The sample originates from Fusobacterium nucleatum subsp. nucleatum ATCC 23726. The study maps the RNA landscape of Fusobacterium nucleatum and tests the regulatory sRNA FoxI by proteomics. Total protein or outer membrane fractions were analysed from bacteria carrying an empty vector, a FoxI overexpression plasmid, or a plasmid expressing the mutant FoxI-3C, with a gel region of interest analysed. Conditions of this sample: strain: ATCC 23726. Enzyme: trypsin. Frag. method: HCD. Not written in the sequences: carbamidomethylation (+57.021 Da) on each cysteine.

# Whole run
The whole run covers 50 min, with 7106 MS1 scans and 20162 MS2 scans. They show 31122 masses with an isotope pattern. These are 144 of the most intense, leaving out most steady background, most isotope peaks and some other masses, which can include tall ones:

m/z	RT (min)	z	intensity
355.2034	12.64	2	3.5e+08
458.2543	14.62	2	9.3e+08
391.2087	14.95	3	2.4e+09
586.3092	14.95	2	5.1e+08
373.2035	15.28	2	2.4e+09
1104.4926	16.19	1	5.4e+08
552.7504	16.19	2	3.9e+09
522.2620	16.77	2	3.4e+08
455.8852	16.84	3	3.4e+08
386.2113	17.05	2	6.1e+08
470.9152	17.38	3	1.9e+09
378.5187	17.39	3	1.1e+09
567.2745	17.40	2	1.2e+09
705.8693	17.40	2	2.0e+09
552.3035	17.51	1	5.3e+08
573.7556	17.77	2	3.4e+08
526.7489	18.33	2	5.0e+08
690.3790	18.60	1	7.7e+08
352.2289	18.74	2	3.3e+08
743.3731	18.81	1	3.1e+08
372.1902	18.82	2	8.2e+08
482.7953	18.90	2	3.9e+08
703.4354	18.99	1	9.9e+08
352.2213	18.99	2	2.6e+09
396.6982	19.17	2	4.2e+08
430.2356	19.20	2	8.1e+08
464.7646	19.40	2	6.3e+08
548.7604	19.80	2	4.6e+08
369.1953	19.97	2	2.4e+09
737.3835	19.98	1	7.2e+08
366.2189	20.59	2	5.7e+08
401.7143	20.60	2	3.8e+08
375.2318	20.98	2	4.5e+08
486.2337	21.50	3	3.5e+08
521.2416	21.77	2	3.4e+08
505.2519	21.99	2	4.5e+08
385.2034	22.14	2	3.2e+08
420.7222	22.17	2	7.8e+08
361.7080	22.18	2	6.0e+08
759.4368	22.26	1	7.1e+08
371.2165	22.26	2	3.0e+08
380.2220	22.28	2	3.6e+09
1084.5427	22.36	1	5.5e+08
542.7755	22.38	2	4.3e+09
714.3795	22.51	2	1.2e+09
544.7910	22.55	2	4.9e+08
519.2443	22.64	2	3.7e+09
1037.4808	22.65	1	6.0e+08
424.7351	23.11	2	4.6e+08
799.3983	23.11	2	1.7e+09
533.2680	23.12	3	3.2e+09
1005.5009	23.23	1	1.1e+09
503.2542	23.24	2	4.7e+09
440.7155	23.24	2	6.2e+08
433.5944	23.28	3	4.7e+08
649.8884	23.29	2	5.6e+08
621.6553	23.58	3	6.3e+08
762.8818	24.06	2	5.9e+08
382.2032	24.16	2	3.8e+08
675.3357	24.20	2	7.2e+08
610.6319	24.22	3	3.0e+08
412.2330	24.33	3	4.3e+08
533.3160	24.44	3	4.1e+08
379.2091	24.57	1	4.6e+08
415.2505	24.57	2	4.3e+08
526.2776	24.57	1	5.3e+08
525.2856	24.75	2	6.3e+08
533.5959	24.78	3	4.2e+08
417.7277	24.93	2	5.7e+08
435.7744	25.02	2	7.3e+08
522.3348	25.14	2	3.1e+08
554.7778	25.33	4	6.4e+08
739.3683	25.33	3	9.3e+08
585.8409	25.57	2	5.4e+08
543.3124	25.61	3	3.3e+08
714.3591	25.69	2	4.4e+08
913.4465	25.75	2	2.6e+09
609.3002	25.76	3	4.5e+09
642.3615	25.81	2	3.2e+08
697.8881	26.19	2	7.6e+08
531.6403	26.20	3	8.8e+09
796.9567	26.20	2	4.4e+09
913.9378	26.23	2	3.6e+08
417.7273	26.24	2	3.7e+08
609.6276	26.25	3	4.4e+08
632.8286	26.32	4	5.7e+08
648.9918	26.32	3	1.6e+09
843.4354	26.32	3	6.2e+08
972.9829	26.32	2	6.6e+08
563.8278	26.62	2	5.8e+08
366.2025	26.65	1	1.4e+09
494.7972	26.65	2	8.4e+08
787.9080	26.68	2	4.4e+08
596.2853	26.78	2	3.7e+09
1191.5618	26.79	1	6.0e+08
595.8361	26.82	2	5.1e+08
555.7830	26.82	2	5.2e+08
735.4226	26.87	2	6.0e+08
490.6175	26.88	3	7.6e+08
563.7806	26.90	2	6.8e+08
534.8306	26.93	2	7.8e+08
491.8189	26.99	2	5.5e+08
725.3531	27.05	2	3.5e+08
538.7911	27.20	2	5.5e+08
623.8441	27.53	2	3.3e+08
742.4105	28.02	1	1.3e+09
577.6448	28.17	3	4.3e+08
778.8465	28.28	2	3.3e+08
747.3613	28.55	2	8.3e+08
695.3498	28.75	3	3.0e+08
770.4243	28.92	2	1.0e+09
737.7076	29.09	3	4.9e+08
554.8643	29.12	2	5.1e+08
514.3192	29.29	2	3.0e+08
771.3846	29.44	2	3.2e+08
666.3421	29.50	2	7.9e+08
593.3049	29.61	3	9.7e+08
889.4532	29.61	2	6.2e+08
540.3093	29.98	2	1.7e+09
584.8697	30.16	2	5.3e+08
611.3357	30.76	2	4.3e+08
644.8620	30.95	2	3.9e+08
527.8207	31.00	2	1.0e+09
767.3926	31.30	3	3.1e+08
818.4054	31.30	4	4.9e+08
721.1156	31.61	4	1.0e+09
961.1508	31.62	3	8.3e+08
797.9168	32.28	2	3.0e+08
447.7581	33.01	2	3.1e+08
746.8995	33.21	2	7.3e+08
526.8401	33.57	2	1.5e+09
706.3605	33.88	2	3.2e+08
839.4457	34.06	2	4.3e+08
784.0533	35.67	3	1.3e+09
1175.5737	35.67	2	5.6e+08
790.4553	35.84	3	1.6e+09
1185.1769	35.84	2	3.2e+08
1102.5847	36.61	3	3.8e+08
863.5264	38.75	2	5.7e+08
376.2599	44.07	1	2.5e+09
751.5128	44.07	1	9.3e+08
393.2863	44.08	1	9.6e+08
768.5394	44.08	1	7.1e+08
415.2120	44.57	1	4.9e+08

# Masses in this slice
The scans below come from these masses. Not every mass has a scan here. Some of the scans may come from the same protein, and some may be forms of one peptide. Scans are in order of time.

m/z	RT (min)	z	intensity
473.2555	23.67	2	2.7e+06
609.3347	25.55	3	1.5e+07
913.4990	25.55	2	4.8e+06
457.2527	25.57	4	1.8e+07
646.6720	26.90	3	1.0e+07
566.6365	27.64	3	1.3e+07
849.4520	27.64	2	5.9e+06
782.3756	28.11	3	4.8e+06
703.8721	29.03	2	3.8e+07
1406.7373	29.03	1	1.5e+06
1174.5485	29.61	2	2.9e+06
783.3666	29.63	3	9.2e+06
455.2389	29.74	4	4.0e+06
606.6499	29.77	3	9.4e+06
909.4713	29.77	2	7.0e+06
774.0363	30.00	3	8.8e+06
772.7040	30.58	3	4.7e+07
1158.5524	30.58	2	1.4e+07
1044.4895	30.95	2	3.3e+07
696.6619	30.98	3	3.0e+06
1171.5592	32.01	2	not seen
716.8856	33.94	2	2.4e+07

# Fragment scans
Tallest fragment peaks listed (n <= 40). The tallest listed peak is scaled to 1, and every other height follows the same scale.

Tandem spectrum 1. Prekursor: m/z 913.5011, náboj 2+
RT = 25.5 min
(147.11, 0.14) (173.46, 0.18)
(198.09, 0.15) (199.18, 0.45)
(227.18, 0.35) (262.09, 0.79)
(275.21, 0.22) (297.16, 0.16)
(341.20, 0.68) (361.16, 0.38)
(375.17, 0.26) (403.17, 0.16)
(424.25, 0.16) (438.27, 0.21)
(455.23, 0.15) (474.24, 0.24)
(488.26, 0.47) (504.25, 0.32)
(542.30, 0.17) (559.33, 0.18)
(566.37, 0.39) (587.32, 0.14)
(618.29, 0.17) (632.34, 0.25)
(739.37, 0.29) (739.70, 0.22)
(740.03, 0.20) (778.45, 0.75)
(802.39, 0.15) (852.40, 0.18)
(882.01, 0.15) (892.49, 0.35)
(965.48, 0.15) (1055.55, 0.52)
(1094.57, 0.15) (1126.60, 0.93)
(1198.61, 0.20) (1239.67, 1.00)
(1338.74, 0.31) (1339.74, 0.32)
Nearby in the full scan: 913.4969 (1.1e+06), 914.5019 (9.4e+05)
Annotated peaks: 147.11 y1+ | 199.18 a2+ | 227.18 b2+ | 262.09 NM[+15.9949] internal | 275.21 y2+ | 361.16 NM[+15.9949]V internal | 375.17 LNM[+15.9949] internal | 424.25 b4-CH4SO+ | 438.27 y3+ | 455.23 NPDK internal | 474.24 LNM[+15.9949]V internal | 488.26 b4+ | 504.25 PDKY internal | 559.33 a5+ | 566.37 y4+ | 587.32 b5+ | 632.34 PDKYK internal | 778.45 y6+ | 892.49 y7+ | 1055.55 y8+ | 1126.60 y9+ | 1239.67 y10+ | 1338.74 y11+ | 1339.74 y11+ 13C
Peptide candidates:
- LLNM[+15.9949]VLAYNPDKYKK: 0.99

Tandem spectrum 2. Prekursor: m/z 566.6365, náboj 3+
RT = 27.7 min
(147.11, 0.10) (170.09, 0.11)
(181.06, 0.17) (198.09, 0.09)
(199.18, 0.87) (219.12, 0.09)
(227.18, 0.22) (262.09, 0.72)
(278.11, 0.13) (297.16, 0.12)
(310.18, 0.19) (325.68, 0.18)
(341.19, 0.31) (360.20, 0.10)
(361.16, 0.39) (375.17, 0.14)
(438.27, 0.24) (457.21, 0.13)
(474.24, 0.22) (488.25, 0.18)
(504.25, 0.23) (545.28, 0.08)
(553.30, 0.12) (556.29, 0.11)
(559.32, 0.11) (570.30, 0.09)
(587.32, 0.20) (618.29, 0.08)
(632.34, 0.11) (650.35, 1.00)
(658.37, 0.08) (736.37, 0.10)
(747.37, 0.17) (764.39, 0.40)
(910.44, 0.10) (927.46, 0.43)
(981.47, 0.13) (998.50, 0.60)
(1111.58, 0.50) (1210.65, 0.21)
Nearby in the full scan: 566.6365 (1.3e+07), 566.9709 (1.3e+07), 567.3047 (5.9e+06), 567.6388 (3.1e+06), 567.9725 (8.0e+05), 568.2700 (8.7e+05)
Relative to scan 1, this peptide measures about 128.10 Da lighter. Shared peaks include scan 1's b2+, b4+, b5+ and y1+. Shifted by that mass: scan 1's y3+ to 310.18 (y2+ here), y4+ to 438.27 (y3+ here), y6+ to 650.35 (y5+ here), y7+ to 764.39 (y6+ here), y8+ to 927.46 (y7+ here).
Annotated peaks: 147.11 y1+ | 199.18 a2+ | 227.18 b2+ | 262.09 NM[+15.9949] internal | 278.11 YN internal | 310.18 y2+ | 325.68 y5++ | 360.20 M[+15.9949]VL internal | 361.16 NM[+15.9949]V internal | 375.17 LNM[+15.9949] internal | 438.27 y3+ | 474.24 LNM[+15.9949]V internal | 488.25 b4+ | 504.25 PDKY internal | 553.30 y4+ | 556.29 y9++ | 570.30 b5-NH3+ | 587.32 b5+ | 632.34 y5-H2O+ | 650.35 y5+ | 736.37 y12++ | 747.37 y6-NH3+ | 764.39 y6+ | 910.44 y7-NH3+ | 927.46 y7+ | 981.47 y8-NH3+ | 998.50 y8+ | 1111.58 y9+ | 1210.65 y10+
Peptide candidates:
- LLNM[+15.9949]VLAYNPDKYK: 0.99

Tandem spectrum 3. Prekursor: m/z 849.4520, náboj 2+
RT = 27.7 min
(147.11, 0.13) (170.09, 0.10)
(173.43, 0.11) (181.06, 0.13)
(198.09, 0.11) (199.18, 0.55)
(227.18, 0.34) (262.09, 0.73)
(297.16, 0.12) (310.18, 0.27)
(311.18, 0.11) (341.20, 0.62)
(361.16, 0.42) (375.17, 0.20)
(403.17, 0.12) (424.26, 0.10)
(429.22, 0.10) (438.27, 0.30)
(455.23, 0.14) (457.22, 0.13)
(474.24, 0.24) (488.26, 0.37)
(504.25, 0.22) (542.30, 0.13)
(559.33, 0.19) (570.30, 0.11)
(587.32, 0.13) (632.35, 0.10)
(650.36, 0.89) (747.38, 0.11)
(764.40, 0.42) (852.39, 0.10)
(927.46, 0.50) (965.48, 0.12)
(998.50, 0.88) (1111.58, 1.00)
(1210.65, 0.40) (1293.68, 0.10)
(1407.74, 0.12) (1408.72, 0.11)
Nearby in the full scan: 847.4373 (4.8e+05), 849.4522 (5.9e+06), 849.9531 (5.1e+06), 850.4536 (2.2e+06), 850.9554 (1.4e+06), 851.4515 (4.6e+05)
The same neutral mass as scan 2, at another charge and at about the same time. Recurring here: scan 2's y2+, y3+, y5+, y6+, y7+, y8+, y9+ and y10+.
Annotated peaks: 147.11 y1+ | 199.18 a2+ | 227.18 b2+ | 262.09 NM[+15.9949] internal | 310.18 y2+ | 361.16 NM[+15.9949]V internal | 375.17 LNM[+15.9949] internal | 424.26 b4-CH4SO+ | 438.27 y3+ | 455.23 y7-H2O++ | 474.24 LNM[+15.9949]V internal | 488.26 b4+ | 504.25 PDKY internal | 559.33 a5+ | 570.30 b5-NH3+ | 587.32 b5+ | 632.35 y5-H2O+ | 650.36 y5+ | 747.38 y6-NH3+ | 764.40 y6+ | 927.46 y7+ | 998.50 y8+ | 1111.58 y9+ | 1210.65 y10+ | 1293.68 y11-CH4SO+ | 1407.74 y12-CH4SO+
Peptide candidates:
- LLNM[+15.9949]VLAYNPDKYK: 0.99

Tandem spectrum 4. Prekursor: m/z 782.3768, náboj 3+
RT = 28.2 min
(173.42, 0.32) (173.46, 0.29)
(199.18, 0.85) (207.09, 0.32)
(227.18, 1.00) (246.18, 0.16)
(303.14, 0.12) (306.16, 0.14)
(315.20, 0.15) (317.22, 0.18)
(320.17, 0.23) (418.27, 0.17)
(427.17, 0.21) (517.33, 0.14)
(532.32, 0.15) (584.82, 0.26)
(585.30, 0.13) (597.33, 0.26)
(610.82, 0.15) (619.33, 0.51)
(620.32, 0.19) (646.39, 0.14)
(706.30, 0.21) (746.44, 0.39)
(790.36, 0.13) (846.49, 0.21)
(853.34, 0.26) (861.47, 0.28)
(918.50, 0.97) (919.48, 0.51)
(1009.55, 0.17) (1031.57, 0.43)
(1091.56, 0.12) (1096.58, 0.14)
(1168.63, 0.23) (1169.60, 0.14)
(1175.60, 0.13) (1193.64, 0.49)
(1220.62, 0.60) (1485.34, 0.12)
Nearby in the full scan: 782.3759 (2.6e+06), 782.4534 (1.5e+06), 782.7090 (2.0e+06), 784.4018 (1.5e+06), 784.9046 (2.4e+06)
Annotated peaks: 303.14 a3+ | 517.33 y4+ | 597.33 y10++ | 646.39 y5+ | 706.30 b6+ | 846.49 y7+ | 853.34 b7+ | 1009.55 y8+ | 1096.58 y9+ | 1193.64 y10+
Peptide candidates:
- LGCDM[+15.9949]LM[+15.9949]VAEPSYSLELKEK: 0.90

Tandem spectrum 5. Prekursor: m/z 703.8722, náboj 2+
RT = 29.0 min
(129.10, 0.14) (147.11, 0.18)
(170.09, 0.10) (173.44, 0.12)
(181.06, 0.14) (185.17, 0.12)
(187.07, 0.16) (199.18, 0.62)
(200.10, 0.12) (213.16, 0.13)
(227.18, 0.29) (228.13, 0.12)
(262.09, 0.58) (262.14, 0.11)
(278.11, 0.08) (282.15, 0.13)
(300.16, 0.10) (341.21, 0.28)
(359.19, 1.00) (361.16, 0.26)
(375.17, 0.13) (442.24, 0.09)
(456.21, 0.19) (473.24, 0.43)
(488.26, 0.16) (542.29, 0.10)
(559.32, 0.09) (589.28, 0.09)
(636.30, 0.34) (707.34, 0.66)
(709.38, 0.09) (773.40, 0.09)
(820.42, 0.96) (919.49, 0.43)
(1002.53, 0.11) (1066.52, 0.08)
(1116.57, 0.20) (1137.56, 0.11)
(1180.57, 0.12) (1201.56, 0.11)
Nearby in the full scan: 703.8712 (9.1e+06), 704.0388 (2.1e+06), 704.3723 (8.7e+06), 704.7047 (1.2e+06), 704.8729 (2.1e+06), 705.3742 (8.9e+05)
Relative to scan 2, the neutral mass is about 291.16 Da lighter. Recurring here: that scan's b2+, b4+ and y1+. Shifted by that mass: scan 2's y4+ to 262.14 (y2+ here), y5+ to 359.19 (y3+ here), y6+ to 473.24 (y4+ here), y7+ to 636.30 (y5+ here), y8+ to 707.34 (y6+ here).
Annotated peaks: 129.10 y1-H2O+ | 147.11 y1+ | 185.17 VL-CO internal | 199.18 a2+ | 213.16 VL internal | 227.18 b2+ | 228.13 LN internal | 262.09 NM[+15.9949] internal | 262.14 y2+ | 278.11 YN internal | 341.21 b3+ | 359.19 y3+ | 361.16 NM[+15.9949]V internal | 375.17 LNM[+15.9949] internal | 456.21 y4-NH3+ | 473.24 y4+ | 488.26 b4+ | 636.30 y5+ | 707.34 y6+ | 820.42 y7+ | 919.49 y8+ | 1002.53 y9-CH4SO+ | 1066.52 y9+ | 1116.57 y10-CH4SO+ | 1180.57 y10+
Peptide candidates:
- LLNM[+15.9949]VLAYNPDK: 0.99

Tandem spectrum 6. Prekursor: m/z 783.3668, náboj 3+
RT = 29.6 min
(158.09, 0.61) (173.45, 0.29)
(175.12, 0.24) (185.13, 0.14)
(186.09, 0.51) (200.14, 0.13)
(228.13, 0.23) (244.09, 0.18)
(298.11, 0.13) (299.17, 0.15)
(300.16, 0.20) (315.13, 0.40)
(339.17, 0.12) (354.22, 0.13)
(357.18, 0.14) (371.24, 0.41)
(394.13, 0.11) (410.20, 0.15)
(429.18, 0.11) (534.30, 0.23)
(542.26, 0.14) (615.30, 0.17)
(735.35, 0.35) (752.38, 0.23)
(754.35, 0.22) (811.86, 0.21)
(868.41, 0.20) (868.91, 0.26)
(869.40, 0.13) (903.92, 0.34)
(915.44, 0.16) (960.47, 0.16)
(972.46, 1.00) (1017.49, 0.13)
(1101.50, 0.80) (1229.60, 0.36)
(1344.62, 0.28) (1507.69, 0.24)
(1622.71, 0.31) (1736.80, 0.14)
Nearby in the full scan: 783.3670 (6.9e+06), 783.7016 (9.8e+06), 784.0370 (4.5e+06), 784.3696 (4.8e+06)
Annotated peaks: 158.09 a2+ | 175.12 y1+ | 185.13 LA internal | 186.09 b2+ | 200.14 NL-CO internal | 228.13 NL internal | 244.09 EN internal | 298.11 b3-NH3+ | 299.17 NLA internal | 300.16 ALD internal | 315.13 b3+ | 339.17 ENL-H2O internal | 354.22 y3-NH3+ | 357.18 ENL internal | 371.24 y3+ | 429.18 b4+ | 534.30 y4+ | 542.26 b5+ | 615.30 y9++ | 735.35 y5-NH3+ | 752.38 y5+ | 754.35 y11++ | 811.86 y12++ | 868.41 y13++ | 868.91 y13++ 13C | 903.92 y14++ | 915.44 y6+ | 960.47 y15++ | 972.46 y7+ | 1017.49 y16++ | 1101.50 y8+ | 1229.60 y9+ | 1344.62 y10+ | 1507.69 y11+ | 1622.71 y12+
Peptide candidates:
- NAENLALDYDKEGYW[+31.9898]YPVR: 0.90

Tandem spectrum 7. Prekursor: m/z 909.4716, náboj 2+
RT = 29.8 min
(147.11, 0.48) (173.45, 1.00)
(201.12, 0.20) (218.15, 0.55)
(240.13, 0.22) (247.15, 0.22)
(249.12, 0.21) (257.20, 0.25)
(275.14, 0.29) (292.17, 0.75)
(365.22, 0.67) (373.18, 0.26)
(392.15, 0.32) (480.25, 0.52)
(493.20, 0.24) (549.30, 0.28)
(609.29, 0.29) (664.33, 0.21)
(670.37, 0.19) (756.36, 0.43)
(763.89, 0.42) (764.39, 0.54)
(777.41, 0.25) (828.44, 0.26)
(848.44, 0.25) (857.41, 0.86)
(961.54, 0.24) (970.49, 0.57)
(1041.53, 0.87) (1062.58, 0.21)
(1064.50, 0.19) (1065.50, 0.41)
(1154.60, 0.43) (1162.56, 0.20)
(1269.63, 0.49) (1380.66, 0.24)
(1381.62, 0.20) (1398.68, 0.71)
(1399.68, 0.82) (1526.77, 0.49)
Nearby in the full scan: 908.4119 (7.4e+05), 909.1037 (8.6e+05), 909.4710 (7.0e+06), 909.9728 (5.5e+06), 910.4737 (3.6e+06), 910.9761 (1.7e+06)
Annotated peaks: 147.11 y1+ | 201.12 y2-NH3+ | 218.15 y2+ | 249.12 TF internal | 257.20 KK internal | 275.14 b2-NH3+ | 292.17 b2+ | 365.22 y3+ | 392.15 FED internal | 480.25 y4+ | 549.30 b4+ | 609.29 y5+ | 664.33 b5+ | 756.36 y6+ | 763.89 y13++ | 764.39 y13++ 13C | 777.41 b6+ | 848.44 b7+ | 857.41 y7+ | 961.54 b8+ | 970.49 y8+ | 1041.53 y9+ | 1062.58 b9+ | 1154.60 y10+ | 1269.63 y11+ | 1380.66 y12-H2O+ | 1398.68 y12+ | 1399.68 y12+ 13C | 1526.77 y13+
Peptide candidates:
- YKKEDLALTFEDFAK: 0.99

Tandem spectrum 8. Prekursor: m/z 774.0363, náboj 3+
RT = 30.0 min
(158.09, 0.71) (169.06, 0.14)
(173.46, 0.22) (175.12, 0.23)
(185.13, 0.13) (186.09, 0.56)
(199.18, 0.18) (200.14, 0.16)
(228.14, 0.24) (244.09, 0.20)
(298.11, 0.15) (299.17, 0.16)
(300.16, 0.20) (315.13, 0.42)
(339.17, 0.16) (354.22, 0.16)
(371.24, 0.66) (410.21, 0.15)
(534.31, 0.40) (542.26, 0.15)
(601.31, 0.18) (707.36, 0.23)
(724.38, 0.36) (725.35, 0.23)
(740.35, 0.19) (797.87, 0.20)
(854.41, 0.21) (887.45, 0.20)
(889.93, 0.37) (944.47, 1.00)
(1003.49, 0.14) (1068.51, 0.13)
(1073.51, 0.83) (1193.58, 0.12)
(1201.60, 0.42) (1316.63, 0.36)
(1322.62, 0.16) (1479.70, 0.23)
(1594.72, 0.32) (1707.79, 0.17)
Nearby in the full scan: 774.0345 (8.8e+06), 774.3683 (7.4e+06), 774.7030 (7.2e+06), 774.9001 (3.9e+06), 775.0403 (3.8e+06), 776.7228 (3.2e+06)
Relative to scan 6, the neutral mass is about 27.99 Da lighter. The peaks in common include that scan's b2+, b3+, b5+, y1+, y3+ and y4+. Shifted by that mass: scan 6's y5+ to 724.38, y6+ to 887.45, y7+ to 944.47, y8+ to 1073.51, y9+ to 1201.60.
Annotated peaks: 158.09 a2+ | 169.06 b2-NH3+ | 175.12 y1+ | 185.13 LA internal | 186.09 b2+ | 200.14 NL-CO internal | 228.14 NL internal | 244.09 EN internal | 298.11 b3-NH3+ | 299.17 NLA internal | 300.16 ALD internal | 315.13 b3+ | 354.22 y3-NH3+ | 371.24 y3+ | 534.31 y4+ | 542.26 b5+ | 601.31 y9++ | 707.36 y5-NH3+ | 724.38 y5+ | 740.35 y11++ | 797.87 y12++ | 854.41 y13++ | 887.45 y6+ | 889.93 y14++ | 944.47 y7+ | 1003.49 y16++ | 1073.51 y8+ | 1201.60 y9+ | 1316.63 y10+ | 1479.70 y11+ | 1594.72 y12+
Peptide candidates:
- NAENLALDYDKEGYW[+3.9949]YPVR: 0.90

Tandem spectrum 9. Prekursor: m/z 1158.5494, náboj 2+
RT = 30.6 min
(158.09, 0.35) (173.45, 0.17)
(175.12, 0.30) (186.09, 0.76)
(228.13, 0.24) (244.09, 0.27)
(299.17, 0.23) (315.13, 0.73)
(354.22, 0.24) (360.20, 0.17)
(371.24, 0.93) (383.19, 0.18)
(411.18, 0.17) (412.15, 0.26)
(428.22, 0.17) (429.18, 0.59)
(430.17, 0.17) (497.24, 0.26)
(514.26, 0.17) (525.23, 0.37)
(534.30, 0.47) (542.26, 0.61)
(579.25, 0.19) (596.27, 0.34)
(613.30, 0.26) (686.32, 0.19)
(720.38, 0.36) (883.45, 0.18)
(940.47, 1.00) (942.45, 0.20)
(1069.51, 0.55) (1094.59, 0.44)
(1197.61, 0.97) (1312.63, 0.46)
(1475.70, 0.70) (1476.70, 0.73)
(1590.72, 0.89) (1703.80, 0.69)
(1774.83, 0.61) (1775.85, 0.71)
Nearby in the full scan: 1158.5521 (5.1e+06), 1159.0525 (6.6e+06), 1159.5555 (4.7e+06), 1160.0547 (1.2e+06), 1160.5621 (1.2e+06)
Compared with scan 8, the neutral mass is about 4.00 Da lighter. Recurring here: scan 8's b2+, b3+, b5+, y1+, y3+ and y4+. Shifted by that mass: scan 8's y5+ to 720.38, y6+ to 883.45, y7+ to 940.47, y8+ to 1069.51, y9+ to 1197.61.
Annotated peaks: 158.09 a2+ | 175.12 y1+ | 186.09 b2+ | 228.13 NL internal | 244.09 EN internal | 299.17 NLA internal | 315.13 b3+ | 354.22 y3-NH3+ | 371.24 y3+ | 412.15 b4-NH3+ | 428.22 AENL internal | 429.18 b4+ | 514.26 a5+ | 525.23 b5-NH3+ | 534.30 y4+ | 542.26 b5+ | 596.27 b6-NH3+ | 613.30 b6+ | 720.38 y5+ | 883.45 y6+ | 940.47 y7+ | 1069.51 y8+ | 1197.61 y9+ | 1312.63 y10+ | 1475.70 y11+ | 1476.70 y11+ 13C | 1590.72 y12+ | 1703.80 y13+ | 1774.83 y14+
Peptide candidates:
- NAENLALDYDKEGYWYPVR: 0.99

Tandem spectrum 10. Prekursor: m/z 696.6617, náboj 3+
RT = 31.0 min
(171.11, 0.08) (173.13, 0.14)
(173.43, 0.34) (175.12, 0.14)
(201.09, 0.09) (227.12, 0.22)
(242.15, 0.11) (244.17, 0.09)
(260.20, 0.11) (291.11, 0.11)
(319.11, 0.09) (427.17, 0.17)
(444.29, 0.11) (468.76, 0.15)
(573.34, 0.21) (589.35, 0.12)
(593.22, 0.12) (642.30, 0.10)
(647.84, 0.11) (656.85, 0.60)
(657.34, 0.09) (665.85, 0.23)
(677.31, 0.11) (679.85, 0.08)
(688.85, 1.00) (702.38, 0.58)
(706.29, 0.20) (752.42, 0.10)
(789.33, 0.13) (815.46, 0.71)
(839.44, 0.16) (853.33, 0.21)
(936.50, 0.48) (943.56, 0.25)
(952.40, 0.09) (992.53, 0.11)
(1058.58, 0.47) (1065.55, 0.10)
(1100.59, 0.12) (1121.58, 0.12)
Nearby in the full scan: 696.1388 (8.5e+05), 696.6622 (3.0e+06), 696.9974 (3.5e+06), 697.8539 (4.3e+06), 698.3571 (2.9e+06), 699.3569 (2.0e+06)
Against scan 4, the neutral mass is about 257.15 Da lighter. Recurring here: scan 4's b6+ and b7+. Shifted by that mass, divided by the ion's charge: that scan's y7+ to 589.35 (y5+ here), y8+ to 752.42 (y6+ here), y9+ to 839.44 (y7+ here), y10+ to 936.50 (y8+ here), y10++ to 468.76 (y8++ here).
Annotated peaks: 171.11 b2+ | 260.20 y2+ | 468.76 y8++ | 589.35 y5+ | 642.30 b6-CH4SO+ | 677.31 PSYSLE internal | 706.29 b6+ | 752.42 y6+ | 789.33 b7-CH4SO+ | 839.44 y7+ | 853.33 b7+ | 936.50 y8+ | 952.40 b8+ | 1065.55 y9+
Peptide candidates:
- LGCDM[+15.9949]LM[+15.9949]VAEPSYSLELK: 0.99

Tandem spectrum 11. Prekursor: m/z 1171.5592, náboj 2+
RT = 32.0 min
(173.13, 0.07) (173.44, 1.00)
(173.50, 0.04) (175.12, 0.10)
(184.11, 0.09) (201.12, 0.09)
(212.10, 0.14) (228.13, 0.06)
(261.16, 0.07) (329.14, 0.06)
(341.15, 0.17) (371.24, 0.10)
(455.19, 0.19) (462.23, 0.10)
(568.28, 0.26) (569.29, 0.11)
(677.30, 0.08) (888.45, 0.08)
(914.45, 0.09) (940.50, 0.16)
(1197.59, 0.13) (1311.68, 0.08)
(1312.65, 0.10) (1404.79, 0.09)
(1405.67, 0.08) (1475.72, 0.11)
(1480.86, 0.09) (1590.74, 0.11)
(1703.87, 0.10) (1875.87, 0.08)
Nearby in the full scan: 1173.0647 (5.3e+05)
Against scan 9, this peptide measures about 26.02 Da heavier. Recurring here: that scan's y1+, y3+, y9+, y10+, y11+ and y12+. Shifted by that mass: scan 9's b2+ to 212.10, b3+ to 341.15, b4+ to 455.19, b5+ to 568.28.
Annotated peaks: 175.12 y1+ | 184.11 a2+ | 212.10 b2+ | 341.15 b3+ | 371.24 y3+ | 455.19 b4+ | 568.28 b5+ | 1197.59 y9+ | 1312.65 y10+ | 1475.72 y11+ | 1590.74 y12+
Peptide candidates:
- [+26.0157]-NAENLALDYDKEGYWYPVR: 0.90

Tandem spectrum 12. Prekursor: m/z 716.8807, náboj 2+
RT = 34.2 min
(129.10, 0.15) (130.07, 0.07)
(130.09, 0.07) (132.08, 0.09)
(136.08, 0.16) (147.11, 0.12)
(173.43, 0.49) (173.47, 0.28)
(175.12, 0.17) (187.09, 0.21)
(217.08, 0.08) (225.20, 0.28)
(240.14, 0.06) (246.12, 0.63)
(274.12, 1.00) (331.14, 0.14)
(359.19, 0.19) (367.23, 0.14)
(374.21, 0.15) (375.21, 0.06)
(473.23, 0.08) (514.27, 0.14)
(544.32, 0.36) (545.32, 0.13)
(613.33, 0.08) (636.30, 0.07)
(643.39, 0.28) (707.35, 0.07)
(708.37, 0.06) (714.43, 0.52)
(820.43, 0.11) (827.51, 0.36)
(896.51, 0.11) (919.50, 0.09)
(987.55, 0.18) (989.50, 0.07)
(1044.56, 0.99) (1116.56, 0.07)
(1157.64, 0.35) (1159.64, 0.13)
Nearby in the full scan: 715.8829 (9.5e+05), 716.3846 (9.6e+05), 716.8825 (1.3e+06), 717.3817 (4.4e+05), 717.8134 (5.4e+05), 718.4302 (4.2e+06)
Against scan 5, the neutral mass is about 26.02 Da heavier. Recurring here: scan 5's y1+, y3+, y4+, y5+, y6+, y7+ and y8+. Shifted by that mass: that scan's b3+ to 367.23, b4+ to 514.27.
Annotated peaks: 129.10 y1-H2O+ | 130.09 y1-NH3+ | 136.08 immonium Y | 147.11 y1+ | 225.20 a2+ | 359.19 y3+ | 367.23 b3+ | 473.23 y4+ | 514.27 b4+ | 613.33 b5+ | 636.30 y5+ | 707.35 y6+ | 708.37 precursor-NH3++ | 820.43 y7+ | 919.50 y8+ | 1116.56 y10-CH4SO+
Peptide candidates:
- [+26.0157]-LLNM[+15.9949]VLAYNPDK: 0.90

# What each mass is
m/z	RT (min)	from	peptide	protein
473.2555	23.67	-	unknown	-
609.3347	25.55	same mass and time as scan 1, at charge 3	LLNM[+15.9949]VLAYNPDKYKK	ABC transporter, solute-binding protein (D5RA86)
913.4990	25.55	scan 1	LLNM[+15.9949]VLAYNPDKYKK	ABC transporter, solute-binding protein (D5RA86)
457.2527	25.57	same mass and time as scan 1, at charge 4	LLNM[+15.9949]VLAYNPDKYKK	ABC transporter, solute-binding protein (D5RA86)
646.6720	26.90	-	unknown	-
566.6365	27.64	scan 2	LLNM[+15.9949]VLAYNPDKYK	ABC transporter, solute-binding protein (D5RA86)
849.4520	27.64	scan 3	LLNM[+15.9949]VLAYNPDKYK	ABC transporter, solute-binding protein (D5RA86)
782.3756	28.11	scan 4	LGCDM[+15.9949]LM[+15.9949]VAEPSYSLELKEK	ABC transporter, solute-binding protein (D5RA86)
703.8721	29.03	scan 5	LLNM[+15.9949]VLAYNPDK	ABC transporter, solute-binding protein (D5RA86)
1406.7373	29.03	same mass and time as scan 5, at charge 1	LLNM[+15.9949]VLAYNPDK	ABC transporter, solute-binding protein (D5RA86)
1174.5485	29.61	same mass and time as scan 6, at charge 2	NAENLALDYDKEGYW[+31.9898]YPVR	ABC transporter, solute-binding protein (D5RA86)
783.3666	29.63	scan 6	NAENLALDYDKEGYW[+31.9898]YPVR	ABC transporter, solute-binding protein (D5RA86)
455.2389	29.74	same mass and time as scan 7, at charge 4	YKKEDLALTFEDFAK	ABC transporter, solute-binding protein (D5RA86)
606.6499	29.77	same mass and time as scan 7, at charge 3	YKKEDLALTFEDFAK	ABC transporter, solute-binding protein (D5RA86)
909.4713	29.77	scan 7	YKKEDLALTFEDFAK	ABC transporter, solute-binding protein (D5RA86)
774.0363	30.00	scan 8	NAENLALDYDKEGYW[+3.9949]YPVR	ABC transporter, solute-binding protein (D5RA86)
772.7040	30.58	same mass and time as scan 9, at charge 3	NAENLALDYDKEGYWYPVR	ABC transporter, solute-binding protein (D5RA86)
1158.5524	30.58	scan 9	NAENLALDYDKEGYWYPVR	ABC transporter, solute-binding protein (D5RA86)
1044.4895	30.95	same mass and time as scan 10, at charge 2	LGCDM[+15.9949]LM[+15.9949]VAEPSYSLELK	ABC transporter, solute-binding protein (D5RA86)
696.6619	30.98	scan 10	LGCDM[+15.9949]LM[+15.9949]VAEPSYSLELK	ABC transporter, solute-binding protein (D5RA86)
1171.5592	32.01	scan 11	[+26.0157]-NAENLALDYDKEGYWYPVR	ABC transporter, solute-binding protein (D5RA86)
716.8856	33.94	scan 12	[+26.0157]-LLNM[+15.9949]VLAYNPDK	ABC transporter, solute-binding protein (D5RA86)

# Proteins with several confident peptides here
- Scans 1, 2, 3, 4, 5, 6, 7, 8, 9, 10, 11 and 12: 7 peptides of ABC transporter, solute-binding protein (HMPREF0397_0121, D5RA86). These scans cover residues 93-112 and 122-167 of its 352 residues.